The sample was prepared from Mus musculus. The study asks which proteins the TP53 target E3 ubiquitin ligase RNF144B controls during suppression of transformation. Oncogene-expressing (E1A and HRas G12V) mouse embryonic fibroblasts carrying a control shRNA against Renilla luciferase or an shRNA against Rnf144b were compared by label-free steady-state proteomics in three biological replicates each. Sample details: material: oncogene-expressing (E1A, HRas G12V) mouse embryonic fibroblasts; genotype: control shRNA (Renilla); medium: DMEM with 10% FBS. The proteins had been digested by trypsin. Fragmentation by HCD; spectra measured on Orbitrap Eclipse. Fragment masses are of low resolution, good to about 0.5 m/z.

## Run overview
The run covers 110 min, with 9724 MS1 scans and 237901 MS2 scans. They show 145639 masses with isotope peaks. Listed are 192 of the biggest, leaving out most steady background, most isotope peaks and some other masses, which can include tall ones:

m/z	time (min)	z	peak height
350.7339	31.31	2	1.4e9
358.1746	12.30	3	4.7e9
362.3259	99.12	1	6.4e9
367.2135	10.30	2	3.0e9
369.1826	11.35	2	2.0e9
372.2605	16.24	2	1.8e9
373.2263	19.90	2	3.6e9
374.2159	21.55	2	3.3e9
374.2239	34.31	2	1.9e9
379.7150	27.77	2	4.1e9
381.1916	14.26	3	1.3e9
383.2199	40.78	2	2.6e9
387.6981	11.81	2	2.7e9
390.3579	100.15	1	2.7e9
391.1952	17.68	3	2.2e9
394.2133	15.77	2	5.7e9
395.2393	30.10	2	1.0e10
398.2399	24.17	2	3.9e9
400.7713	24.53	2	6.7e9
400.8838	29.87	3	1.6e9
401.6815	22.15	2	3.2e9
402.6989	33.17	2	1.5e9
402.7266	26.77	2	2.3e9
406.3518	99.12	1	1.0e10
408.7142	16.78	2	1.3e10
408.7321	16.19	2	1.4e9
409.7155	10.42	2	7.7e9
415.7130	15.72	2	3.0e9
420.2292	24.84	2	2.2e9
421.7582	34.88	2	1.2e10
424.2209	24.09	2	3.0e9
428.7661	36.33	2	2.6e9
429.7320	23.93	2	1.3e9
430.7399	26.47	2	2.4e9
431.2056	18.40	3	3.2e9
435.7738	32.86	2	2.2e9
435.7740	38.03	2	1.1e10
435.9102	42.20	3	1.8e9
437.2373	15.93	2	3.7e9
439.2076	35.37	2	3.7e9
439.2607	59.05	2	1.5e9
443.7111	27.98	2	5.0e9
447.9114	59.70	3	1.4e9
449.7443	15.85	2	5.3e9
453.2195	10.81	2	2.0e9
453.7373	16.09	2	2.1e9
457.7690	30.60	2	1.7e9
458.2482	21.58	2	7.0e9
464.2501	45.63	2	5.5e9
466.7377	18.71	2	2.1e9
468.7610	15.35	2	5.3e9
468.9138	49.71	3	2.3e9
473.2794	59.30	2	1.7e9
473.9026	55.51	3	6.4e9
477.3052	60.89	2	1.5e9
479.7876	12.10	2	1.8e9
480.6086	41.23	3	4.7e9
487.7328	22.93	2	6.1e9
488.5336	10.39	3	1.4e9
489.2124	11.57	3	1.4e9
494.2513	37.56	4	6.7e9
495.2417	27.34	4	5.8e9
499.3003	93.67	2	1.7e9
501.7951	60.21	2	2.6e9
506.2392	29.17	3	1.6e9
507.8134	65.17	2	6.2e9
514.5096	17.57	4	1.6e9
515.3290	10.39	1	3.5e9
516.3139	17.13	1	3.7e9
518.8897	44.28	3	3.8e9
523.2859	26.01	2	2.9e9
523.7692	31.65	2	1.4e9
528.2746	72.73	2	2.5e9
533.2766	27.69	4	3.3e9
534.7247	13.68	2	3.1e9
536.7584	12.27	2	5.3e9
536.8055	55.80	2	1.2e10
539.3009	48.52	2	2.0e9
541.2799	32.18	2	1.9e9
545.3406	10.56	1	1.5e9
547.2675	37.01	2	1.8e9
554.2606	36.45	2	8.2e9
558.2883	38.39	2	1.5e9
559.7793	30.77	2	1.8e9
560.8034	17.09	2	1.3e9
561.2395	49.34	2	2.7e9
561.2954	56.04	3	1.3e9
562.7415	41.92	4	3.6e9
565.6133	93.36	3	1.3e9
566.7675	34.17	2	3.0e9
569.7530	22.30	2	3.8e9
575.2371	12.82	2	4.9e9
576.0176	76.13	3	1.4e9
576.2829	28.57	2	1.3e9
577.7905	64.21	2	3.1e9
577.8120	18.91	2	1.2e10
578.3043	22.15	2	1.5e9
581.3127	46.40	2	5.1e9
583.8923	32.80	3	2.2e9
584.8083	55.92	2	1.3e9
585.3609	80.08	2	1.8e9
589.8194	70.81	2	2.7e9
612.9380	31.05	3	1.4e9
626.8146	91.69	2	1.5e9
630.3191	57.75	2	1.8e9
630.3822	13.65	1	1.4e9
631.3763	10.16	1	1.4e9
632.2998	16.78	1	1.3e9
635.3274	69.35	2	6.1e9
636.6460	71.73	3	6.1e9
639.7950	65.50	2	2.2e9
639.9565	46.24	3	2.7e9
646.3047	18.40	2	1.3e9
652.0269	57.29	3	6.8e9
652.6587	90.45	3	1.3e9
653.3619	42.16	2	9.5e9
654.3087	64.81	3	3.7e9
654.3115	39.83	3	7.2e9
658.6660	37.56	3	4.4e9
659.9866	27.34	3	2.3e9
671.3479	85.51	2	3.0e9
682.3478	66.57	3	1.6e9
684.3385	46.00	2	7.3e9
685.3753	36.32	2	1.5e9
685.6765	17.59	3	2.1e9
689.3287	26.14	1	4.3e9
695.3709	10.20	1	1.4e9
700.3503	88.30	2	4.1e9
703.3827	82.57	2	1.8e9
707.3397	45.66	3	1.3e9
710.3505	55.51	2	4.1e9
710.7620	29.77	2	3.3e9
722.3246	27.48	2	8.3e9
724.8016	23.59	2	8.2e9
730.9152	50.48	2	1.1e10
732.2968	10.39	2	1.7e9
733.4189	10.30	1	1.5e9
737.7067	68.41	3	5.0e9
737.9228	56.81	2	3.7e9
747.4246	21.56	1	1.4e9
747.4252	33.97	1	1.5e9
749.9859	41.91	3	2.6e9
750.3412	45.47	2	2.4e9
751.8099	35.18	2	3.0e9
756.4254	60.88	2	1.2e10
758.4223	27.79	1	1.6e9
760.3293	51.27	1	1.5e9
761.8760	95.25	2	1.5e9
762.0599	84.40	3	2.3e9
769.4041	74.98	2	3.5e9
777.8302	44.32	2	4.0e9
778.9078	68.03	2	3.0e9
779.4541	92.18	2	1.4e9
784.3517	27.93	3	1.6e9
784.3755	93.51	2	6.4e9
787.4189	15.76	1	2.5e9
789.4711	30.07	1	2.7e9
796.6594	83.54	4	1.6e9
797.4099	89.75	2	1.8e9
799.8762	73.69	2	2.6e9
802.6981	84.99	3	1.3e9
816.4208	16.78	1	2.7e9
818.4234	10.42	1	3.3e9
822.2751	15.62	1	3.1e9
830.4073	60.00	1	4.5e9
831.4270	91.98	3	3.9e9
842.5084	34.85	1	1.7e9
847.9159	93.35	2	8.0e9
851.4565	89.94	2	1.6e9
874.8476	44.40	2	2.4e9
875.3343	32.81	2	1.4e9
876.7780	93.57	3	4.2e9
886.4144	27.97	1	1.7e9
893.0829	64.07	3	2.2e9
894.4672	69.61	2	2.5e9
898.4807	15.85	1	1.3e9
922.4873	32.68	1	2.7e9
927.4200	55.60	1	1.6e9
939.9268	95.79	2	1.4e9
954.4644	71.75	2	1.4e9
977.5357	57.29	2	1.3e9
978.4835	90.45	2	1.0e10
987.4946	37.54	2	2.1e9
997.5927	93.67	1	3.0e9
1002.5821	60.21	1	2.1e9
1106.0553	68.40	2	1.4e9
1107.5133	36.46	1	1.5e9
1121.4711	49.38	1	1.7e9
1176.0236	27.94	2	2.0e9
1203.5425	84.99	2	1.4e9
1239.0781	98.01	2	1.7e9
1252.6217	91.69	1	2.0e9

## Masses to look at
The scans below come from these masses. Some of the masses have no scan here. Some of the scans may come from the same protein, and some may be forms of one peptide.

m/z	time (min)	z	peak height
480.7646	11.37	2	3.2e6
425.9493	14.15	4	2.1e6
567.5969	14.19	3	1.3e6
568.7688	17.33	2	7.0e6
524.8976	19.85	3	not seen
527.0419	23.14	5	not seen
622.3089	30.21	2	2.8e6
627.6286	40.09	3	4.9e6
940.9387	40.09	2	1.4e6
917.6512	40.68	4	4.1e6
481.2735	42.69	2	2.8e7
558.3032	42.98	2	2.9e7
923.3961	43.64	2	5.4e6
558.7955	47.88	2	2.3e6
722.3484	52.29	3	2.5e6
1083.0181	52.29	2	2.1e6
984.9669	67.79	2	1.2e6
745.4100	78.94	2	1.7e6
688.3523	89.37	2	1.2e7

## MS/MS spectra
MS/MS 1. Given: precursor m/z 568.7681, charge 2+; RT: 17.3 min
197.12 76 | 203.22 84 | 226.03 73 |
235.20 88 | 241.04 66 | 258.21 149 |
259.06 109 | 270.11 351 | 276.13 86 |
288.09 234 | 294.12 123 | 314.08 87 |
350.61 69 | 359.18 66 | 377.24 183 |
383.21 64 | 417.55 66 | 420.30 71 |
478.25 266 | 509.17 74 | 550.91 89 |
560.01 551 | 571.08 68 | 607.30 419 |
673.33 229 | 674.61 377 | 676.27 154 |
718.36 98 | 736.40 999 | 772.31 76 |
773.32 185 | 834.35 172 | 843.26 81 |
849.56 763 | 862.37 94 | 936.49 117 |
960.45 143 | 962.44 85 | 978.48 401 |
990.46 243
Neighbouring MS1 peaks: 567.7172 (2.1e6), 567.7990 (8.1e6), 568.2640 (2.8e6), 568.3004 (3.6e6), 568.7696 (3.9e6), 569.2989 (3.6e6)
Peak annotations:
276.13  y2+
377.24  y3+
478.25  y4+
607.30  y5+
736.40  y6+
849.56  y7+
978.48  y8+
288.09  b3+
990.46  b9+
258.21  y2-H2O+
359.18  y3-H2O+
718.36  y6-H2O+
960.45  y8-H2O+
270.11  b3-H2O+
383.21  b4-H2O+
962.44  a9+
560.01  parent-H2O++
First choice: GTELEETTEK
ID confidence: very high, 99%
Protein: Apolipoprotein B receptor (Apobr, Q8VBT6)

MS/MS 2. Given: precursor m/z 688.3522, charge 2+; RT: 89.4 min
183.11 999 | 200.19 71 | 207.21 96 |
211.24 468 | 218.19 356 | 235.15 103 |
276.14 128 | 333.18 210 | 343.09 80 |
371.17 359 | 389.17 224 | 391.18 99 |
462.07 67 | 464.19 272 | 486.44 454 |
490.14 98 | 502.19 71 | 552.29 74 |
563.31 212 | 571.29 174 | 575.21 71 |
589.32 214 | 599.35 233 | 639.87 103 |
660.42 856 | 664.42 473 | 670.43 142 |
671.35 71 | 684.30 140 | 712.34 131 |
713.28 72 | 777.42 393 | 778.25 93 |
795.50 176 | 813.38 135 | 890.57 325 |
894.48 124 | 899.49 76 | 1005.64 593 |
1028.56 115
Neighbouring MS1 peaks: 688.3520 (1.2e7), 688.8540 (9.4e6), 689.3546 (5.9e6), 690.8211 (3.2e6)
Peak annotations:
218.19  y2+
333.18  y3+
464.19  y4+
563.31  y5+
664.42  y6+
777.42  y7+
389.17  y7++
890.57  y8+
1005.64  y9+
639.87  y11++
211.24  b2+
371.17  b3+
599.35  b5+
712.34  b6+
813.38  b7+
200.19  y2-H2O+
795.50  b7-H2O+
894.48  b8-H2O+
183.11  a2+
343.09  a3+
571.29  a5+
713.28  b6+ 13C
778.25  y7+ 13C
First choice: PLC[+57.0215]DLLTVMDAK
ID confidence: very high, 99%
Protein: Importin subunit alpha-5 (Kpna1, Q60960)

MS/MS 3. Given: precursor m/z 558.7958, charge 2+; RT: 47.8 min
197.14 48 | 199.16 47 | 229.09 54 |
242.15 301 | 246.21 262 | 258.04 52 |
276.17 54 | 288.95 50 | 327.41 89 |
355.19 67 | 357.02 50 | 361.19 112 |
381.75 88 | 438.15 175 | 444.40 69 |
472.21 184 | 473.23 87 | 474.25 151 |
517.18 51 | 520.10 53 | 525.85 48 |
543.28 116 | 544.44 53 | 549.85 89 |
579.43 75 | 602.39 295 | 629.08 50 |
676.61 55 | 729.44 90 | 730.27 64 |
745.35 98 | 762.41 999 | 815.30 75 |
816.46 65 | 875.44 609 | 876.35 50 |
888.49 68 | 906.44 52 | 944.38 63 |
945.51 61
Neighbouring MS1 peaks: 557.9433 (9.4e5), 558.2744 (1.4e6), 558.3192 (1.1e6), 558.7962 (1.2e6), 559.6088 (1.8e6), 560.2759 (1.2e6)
Peak annotations:
246.21  y2+
361.19  y3+
474.25  y4+
602.39  y5+
762.41  y6+
381.75  y6++
875.44  y7+
438.15  y7++
242.15  b3+
355.19  b4+
229.09  y2-NH3+
745.35  y6-NH3+
549.85  parent-H2O++
876.35  y7+ 13C
First choice: AGIIC[+57.0215]QLN[+0.9840]AR
ID confidence: very high, 98%
Protein: DNA replication licensing factor MCM4 (Mcm4, P49717)

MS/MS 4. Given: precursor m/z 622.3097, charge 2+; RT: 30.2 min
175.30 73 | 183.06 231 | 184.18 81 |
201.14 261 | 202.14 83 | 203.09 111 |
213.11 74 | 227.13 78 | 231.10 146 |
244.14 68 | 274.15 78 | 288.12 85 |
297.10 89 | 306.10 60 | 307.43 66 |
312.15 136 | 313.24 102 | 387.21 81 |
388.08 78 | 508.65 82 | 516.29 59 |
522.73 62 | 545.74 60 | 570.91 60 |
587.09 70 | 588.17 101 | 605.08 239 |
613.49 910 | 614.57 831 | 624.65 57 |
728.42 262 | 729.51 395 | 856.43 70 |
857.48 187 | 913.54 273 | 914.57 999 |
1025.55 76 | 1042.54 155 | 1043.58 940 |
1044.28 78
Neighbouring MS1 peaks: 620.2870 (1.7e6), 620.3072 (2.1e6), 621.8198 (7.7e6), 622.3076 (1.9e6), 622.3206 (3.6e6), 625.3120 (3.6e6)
Peak annotations:
175.30  y1+
274.15  y2+
307.43  y5++
914.57  y8+
1043.58  y9+
201.14  b2+
1025.55  y9-H2O+
183.06  b2-H2O+
312.15  b3-H2O+
387.21  b4+ or y3+
728.42  y6+ or b7+
857.48  y7+ or b8+
First choice: VTEGQ[+0.9840]DPELVR
ID confidence: high, 85%
Protein: Apolipoprotein B receptor (Apobr, Q8VBT6)

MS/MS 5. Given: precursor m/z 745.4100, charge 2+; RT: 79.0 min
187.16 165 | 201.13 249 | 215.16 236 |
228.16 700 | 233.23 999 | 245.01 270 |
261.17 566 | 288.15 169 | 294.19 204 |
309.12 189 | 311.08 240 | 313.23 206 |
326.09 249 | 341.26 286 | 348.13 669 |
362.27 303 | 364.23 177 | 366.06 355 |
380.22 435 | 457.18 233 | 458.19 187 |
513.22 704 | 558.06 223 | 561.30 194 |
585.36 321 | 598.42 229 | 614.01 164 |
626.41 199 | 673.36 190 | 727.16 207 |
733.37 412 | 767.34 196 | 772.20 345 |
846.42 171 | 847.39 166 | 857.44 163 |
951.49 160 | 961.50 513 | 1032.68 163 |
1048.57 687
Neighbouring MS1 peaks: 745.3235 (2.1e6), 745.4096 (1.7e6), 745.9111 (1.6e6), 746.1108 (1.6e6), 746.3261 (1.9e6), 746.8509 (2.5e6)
Peak annotations:
561.30  y5+
733.37  y7+
846.42  y8+
961.50  y9+
1048.57  y10+
228.16  b3+
341.26  b4+
626.41  b7-H2O+
313.23  a4+
First choice: GGIITSDIGDLTLSK
ID confidence: very high, 99%
Protein: tRNA (carboxymethyluridine(34)-5-O)-methyltransferase ALKBH8 (Alkbh8, Q80Y20)

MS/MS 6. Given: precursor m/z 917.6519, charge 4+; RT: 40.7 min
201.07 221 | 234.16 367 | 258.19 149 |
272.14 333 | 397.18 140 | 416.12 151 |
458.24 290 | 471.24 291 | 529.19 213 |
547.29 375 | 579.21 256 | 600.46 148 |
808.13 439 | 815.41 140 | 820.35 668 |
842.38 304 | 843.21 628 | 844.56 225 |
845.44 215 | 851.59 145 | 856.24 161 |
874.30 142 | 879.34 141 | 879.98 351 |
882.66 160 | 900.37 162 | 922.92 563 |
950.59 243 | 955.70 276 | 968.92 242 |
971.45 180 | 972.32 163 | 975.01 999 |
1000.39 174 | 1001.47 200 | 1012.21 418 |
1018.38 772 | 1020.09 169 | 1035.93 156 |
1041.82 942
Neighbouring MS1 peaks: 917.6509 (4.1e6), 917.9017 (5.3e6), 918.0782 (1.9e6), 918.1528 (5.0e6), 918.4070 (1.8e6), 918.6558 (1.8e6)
Peak annotations:
234.16  y2+
579.21  y5+
815.41  y7+
1000.39  y9+
842.38  y17++
950.59  y19++
808.13  y23+++
955.70  y27+++
272.14  b3+
416.12  b5+
547.29  b6+
1041.82  b20++
529.19  b6-H2O+
First choice: AAESGMAEGVESQPTWHSEPGGNAGTEGQHVTEDSK
ID confidence: high, 90%
Protein: Apolipoprotein B receptor (Apobr, Q8VBT6)

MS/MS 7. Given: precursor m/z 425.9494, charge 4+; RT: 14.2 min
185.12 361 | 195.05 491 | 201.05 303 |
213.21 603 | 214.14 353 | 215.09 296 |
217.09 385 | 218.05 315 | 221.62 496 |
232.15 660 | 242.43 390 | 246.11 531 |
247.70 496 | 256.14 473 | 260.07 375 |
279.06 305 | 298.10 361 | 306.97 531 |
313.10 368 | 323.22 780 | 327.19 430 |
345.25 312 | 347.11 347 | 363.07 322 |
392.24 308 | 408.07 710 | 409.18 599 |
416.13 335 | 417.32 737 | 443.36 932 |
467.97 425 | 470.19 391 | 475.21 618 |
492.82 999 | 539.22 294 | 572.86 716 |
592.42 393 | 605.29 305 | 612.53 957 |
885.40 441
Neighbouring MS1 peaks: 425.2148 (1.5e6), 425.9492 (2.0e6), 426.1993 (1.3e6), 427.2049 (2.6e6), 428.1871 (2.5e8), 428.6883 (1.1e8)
Peak annotations:
475.21  y4+
885.40  y7+
443.36  y7++
492.82  y8++
572.86  y9++
195.05  b2+
323.22  b3+
470.19  b4+
279.06  b5++
539.22  b5-H2O+
First choice: GHQFSC[+57.0215]VC[+57.0215]LHGDRK
ID confidence: very high, 99%
Protein: ATP-dependent RNA helicase DDX1 (Ddx1, Q91VR5)

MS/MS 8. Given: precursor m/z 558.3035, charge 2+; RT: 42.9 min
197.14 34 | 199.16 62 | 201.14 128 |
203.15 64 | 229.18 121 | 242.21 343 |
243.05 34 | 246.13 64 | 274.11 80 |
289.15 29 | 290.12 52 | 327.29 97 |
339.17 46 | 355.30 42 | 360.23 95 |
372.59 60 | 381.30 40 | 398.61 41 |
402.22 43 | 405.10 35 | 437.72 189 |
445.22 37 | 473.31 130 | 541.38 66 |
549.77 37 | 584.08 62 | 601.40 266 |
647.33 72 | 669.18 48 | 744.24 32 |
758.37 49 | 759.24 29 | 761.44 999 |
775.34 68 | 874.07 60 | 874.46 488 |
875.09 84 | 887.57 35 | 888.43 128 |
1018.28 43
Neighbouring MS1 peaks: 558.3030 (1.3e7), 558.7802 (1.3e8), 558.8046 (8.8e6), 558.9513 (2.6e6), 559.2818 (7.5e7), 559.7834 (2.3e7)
Compared with scan 3, this peptide measures about 0.98 Da lighter. Recurring here: that scan's b3+, b4+, y2+, y6++ and y7++.
Peak annotations:
246.13  y2+
360.23  y3+
473.31  y4+
601.40  y5+
761.44  y6+
381.30  y6++
874.46  y7+
437.72  y7++
242.21  b3+
355.30  b4+
229.18  y2-NH3+
327.29  a4+
First choice: AGIIC[+57.0215]QLNAR
ID confidence: very high, 99%
Protein: DNA replication licensing factor MCM4 (Mcm4, P49717)

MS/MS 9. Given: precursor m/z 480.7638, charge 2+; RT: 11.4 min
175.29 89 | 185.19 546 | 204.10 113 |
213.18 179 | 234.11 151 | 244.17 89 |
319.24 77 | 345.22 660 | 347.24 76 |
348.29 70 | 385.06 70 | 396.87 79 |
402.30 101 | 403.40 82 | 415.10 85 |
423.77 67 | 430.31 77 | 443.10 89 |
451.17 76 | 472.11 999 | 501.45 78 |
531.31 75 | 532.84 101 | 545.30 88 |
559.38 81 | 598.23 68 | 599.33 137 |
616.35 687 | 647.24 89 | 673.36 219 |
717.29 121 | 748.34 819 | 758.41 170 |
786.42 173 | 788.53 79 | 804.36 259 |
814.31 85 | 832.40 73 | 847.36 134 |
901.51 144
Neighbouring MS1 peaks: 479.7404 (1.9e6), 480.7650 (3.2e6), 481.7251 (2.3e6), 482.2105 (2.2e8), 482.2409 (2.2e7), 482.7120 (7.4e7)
Peak annotations:
175.29  y1+
345.22  y3+
559.38  y5+
717.29  y7+
804.36  y8+
244.17  b2+
402.30  b4+
501.45  b5+
616.35  b6+
673.36  b7+
786.42  b8+
598.23  b6-H2O+
599.33  b6-NH3+
758.41  a8+
472.11  parent-H2O++
First choice: RSSAVDGLR
ID confidence: very high, 99%
Protein: Ashwin (Q922M7)

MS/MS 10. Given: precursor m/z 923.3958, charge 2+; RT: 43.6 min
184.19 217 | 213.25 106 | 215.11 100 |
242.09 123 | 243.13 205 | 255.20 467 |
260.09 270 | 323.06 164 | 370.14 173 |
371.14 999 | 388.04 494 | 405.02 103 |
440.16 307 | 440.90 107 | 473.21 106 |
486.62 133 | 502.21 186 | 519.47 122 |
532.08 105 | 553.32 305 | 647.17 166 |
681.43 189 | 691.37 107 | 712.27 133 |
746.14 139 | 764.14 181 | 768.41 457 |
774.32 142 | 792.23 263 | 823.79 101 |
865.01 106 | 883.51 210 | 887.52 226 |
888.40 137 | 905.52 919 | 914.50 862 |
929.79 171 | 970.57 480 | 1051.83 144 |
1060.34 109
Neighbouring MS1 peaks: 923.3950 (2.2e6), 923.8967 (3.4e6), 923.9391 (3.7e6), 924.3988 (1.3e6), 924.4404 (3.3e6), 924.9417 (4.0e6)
Peak annotations:
255.20  y2+
440.16  y4+
553.32  y5+
681.43  y7+
768.41  y8+
883.51  y9+
970.57  y10+
260.09  b2+
388.04  b3+
519.47  b4+
647.17  b5+
865.01  b17++
242.09  b2-H2O+
243.13  b2-NH3+
370.14  b3-H2O+
371.14  b3-NH3+
502.21  b4-NH3+
1060.34  b10-H2O+
914.50  parent-H2O++
First choice: QMQMQGGDSDSGALGQHV
ID confidence: very high, 99%
Protein: Septin-2 (Septin2, P42208)

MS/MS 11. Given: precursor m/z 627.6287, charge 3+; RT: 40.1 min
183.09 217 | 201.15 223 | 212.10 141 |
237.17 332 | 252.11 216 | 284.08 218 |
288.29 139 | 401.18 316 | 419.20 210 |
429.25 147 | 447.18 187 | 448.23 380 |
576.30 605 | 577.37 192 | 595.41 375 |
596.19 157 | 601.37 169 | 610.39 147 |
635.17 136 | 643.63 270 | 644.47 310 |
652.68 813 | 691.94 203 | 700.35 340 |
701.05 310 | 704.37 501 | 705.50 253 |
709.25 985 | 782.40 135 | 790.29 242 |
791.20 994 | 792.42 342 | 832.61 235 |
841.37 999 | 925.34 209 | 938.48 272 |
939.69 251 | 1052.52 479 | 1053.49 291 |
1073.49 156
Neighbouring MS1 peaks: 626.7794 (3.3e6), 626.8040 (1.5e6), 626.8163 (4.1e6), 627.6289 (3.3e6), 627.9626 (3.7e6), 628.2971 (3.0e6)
Peak annotations:
288.29  y2+
448.23  y3+
576.30  y4+
704.37  y5+
791.20  y6+
938.48  y7+
1052.52  y8+
595.41  y9++
652.68  y10++
709.25  y11++
790.29  y12++
841.37  y13++
201.15  b2+
183.09  b2-H2O+
284.08  b3-H2O+
447.18  b4-H2O+
1073.49  b9-NH3+
644.47  b11-H2O++
577.37  y4+ 13C
705.50  y5+ 13C
1053.49  y8+ 13C
First choice: EATYINHNFSQQC[+57.0215]LR
ID confidence: very high, 99%
Protein: Eukaryotic translation initiation factor 3 subunit D (Eif3d, O70194)

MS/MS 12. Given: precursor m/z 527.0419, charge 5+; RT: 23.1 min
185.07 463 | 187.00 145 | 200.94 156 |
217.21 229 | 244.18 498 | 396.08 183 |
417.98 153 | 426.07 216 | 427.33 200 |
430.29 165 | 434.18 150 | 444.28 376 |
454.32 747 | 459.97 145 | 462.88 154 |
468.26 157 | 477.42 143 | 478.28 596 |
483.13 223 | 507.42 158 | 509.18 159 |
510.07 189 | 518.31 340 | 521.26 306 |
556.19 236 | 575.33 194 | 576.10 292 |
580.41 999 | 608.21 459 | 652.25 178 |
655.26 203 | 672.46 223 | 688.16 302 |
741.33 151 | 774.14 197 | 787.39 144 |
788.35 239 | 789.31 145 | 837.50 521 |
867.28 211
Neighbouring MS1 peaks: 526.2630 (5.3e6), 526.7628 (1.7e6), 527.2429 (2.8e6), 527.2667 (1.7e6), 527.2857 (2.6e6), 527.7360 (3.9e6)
Peak annotations:
426.07  y3+
652.25  y5+
741.33  y18+++
185.07  b2+
608.21  b10++
521.26  y4-H2O+
First choice: IAEPC[+57.0215]SC[+57.0215]VHC[+57.0215]HTTHSMALIHNR
ID confidence: high, 90%
Protein: DNA replication licensing factor MCM4 (Mcm4, P49717)

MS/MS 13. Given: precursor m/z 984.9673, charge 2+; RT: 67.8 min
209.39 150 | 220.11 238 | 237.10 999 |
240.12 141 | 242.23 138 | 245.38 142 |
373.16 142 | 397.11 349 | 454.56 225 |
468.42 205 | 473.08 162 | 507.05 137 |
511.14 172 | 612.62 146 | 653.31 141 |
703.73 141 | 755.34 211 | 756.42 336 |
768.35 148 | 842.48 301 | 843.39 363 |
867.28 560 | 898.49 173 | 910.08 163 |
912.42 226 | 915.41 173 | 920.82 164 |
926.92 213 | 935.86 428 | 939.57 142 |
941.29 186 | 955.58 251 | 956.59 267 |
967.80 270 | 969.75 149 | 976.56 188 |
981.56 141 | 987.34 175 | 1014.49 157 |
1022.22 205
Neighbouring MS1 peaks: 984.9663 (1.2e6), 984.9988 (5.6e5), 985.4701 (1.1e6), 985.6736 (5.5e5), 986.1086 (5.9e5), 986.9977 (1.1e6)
Peak annotations:
511.14  y5+
755.34  y7+
842.48  y8+
955.58  y9+
935.86  y15++
237.10  b2+
397.11  b3+
867.28  b6+
1014.49  b7+
242.23  y2-H2O+
First choice: VHC[+57.0215]C[+57.0215]FYFISPFGHGLK
ID confidence: very high, 99%
Protein: Septin-2 (Septin2, P42208)

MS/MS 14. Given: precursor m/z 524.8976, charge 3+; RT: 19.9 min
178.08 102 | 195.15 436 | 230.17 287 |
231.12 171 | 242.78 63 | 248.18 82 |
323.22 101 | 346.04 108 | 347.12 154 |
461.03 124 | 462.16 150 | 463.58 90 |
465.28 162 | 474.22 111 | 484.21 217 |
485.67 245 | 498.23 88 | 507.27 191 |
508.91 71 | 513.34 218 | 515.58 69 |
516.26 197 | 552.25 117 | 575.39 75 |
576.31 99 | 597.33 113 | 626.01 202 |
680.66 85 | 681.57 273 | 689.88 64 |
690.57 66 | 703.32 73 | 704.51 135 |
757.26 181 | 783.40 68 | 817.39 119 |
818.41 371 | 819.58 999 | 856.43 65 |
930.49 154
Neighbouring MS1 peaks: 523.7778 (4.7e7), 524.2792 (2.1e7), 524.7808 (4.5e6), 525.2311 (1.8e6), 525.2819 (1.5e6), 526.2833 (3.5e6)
Relative to scan 7, the neutral mass is about 128.10 Da lighter. Shared peaks include scan 7's b2+ and b3+. Shifted by that mass, divided by the ion's charge: scan 7's y4+ to 347.12 (y3+ here), y7+ to 757.26 (y6+ here), y9++ to 508.91 (y8++ here).
Peak annotations:
347.12  y3+
484.21  y4+
242.78  y4++
597.33  y5+
757.26  y6+
856.43  y7+
508.91  y8++
552.25  y9++
626.01  y10++
689.88  y11++
195.15  b2+
323.22  b3+
First choice: GHQFSC[+57.0215]VC[+57.0215]LHGDR
ID confidence: very high, 99%
Protein: ATP-dependent RNA helicase DDX1 (Ddx1, Q91VR5)

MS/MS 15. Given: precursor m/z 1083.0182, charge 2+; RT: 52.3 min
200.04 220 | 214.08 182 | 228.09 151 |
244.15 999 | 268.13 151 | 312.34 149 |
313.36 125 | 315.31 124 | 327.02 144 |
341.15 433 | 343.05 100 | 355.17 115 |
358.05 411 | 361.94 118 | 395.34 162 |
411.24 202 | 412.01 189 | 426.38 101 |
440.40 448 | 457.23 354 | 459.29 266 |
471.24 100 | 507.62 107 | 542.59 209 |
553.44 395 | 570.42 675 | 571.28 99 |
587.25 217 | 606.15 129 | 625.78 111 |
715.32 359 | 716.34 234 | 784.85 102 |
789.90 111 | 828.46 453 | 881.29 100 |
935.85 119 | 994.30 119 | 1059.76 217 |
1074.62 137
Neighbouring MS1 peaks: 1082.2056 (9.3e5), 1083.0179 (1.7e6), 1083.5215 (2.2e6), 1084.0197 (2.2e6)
Peak annotations:
358.05  y3+
459.29  y4+
587.25  y5+
715.32  y6+
828.46  y7+
343.05  b4+
457.23  b5+
570.42  b6+
341.15  y3-NH3+
244.15  y2+ or b3+
571.28  b6+ 13C
First choice: SGVVNIYNQDSC[+57.0215]LQQTNPK
ID confidence: very high, 99%
Protein: U3 small nucleolar RNA-associated protein 18 homolog (Utp18, Q5SSI6)

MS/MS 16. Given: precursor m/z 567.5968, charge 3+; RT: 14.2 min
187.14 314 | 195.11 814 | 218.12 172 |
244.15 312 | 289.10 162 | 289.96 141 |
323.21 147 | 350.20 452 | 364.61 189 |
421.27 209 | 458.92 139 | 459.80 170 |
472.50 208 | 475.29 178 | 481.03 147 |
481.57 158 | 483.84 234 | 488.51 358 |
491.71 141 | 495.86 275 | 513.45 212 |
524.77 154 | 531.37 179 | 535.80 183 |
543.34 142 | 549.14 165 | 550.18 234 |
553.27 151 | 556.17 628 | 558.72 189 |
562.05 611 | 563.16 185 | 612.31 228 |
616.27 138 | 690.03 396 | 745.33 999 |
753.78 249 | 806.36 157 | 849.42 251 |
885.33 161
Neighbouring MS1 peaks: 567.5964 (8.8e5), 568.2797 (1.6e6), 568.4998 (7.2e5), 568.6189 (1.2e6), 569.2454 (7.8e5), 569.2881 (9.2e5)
Same neutral mass as scan 7, at another charge and at about the same time. Shared peaks include that scan's b2+, b3+, y4+ and y7+.
Peak annotations:
475.29  y4+
612.31  y5+
885.33  y7+
616.27  y10++
690.03  y11++
753.78  y12++
195.11  b2+
323.21  b3+
488.51  b8++
562.05  parent-H2O+++
First choice: GHQFSC[+57.0215]VC[+57.0215]LHGDRK
ID confidence: very high, 99%
Protein: ATP-dependent RNA helicase DDX1 (Ddx1, Q91VR5)

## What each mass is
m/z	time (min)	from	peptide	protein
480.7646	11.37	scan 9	RSSAVDGLR	Ashwin (Q922M7)
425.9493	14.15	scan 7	GHQFSC[+57.0215]VC[+57.0215]LHGDRK	Ddx1
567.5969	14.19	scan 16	GHQFSC[+57.0215]VC[+57.0215]LHGDRK	Ddx1
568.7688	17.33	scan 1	GTELEETTEK	Apobr
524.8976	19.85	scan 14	GHQFSC[+57.0215]VC[+57.0215]LHGDR	Ddx1
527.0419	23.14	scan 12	IAEPC[+57.0215]SC[+57.0215]VHC[+57.0215]HTTHSMALIHNR	Mcm4
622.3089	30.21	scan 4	VTEGQ[+0.9840]DPELVR	Apobr
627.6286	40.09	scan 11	EATYINHNFSQQC[+57.0215]LR	Eif3d
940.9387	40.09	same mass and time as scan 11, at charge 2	EATYINHNFSQQC[+57.0215]LR	Eif3d
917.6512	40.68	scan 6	AAESGMAEGVESQPTWHSEPGGNAGTEGQHVTEDSK	Apobr
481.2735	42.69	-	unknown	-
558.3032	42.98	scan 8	AGIIC[+57.0215]QLNAR	Mcm4
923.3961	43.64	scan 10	QMQMQGGDSDSGALGQHV	Septin2
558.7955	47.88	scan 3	AGIIC[+57.0215]QLN[+0.9840]AR	Mcm4
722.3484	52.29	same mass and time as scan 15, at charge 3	SGVVNIYNQDSC[+57.0215]LQQTNPK	Utp18
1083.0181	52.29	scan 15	SGVVNIYNQDSC[+57.0215]LQQTNPK	Utp18
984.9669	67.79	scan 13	VHC[+57.0215]C[+57.0215]FYFISPFGHGLK	Septin2
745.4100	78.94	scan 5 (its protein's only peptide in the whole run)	GGIITSDIGDLTLSK	Alkbh8 (rests on one peptide)
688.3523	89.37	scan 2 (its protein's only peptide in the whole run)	PLC[+57.0215]DLLTVMDAK	Kpna1 (rests on one peptide)

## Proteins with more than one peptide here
- Scans 1, 4 and 6: 3 peptides of Apolipoprotein B receptor (Apobr, Q8VBT6). These scans cover residues 179-214, 448-458 and 679-688 of its 942 residues.
- Scans 3, 8 and 12: 2 peptides of DNA replication licensing factor MCM4 (Mcm4, P49717). These scans cover residues 321-342 and 600-609 of its 862 residues.
- Scans 7, 14 and 16: 2 peptides of ATP-dependent RNA helicase DDX1 (Ddx1, Q91VR5). These scans cover residues 537-550 of its 740 residues.
- Scans 10 and 13: 2 peptides of Septin-2 (Septin2, P42208). These scans cover residues 146-161 and 344-361 of its 361 residues.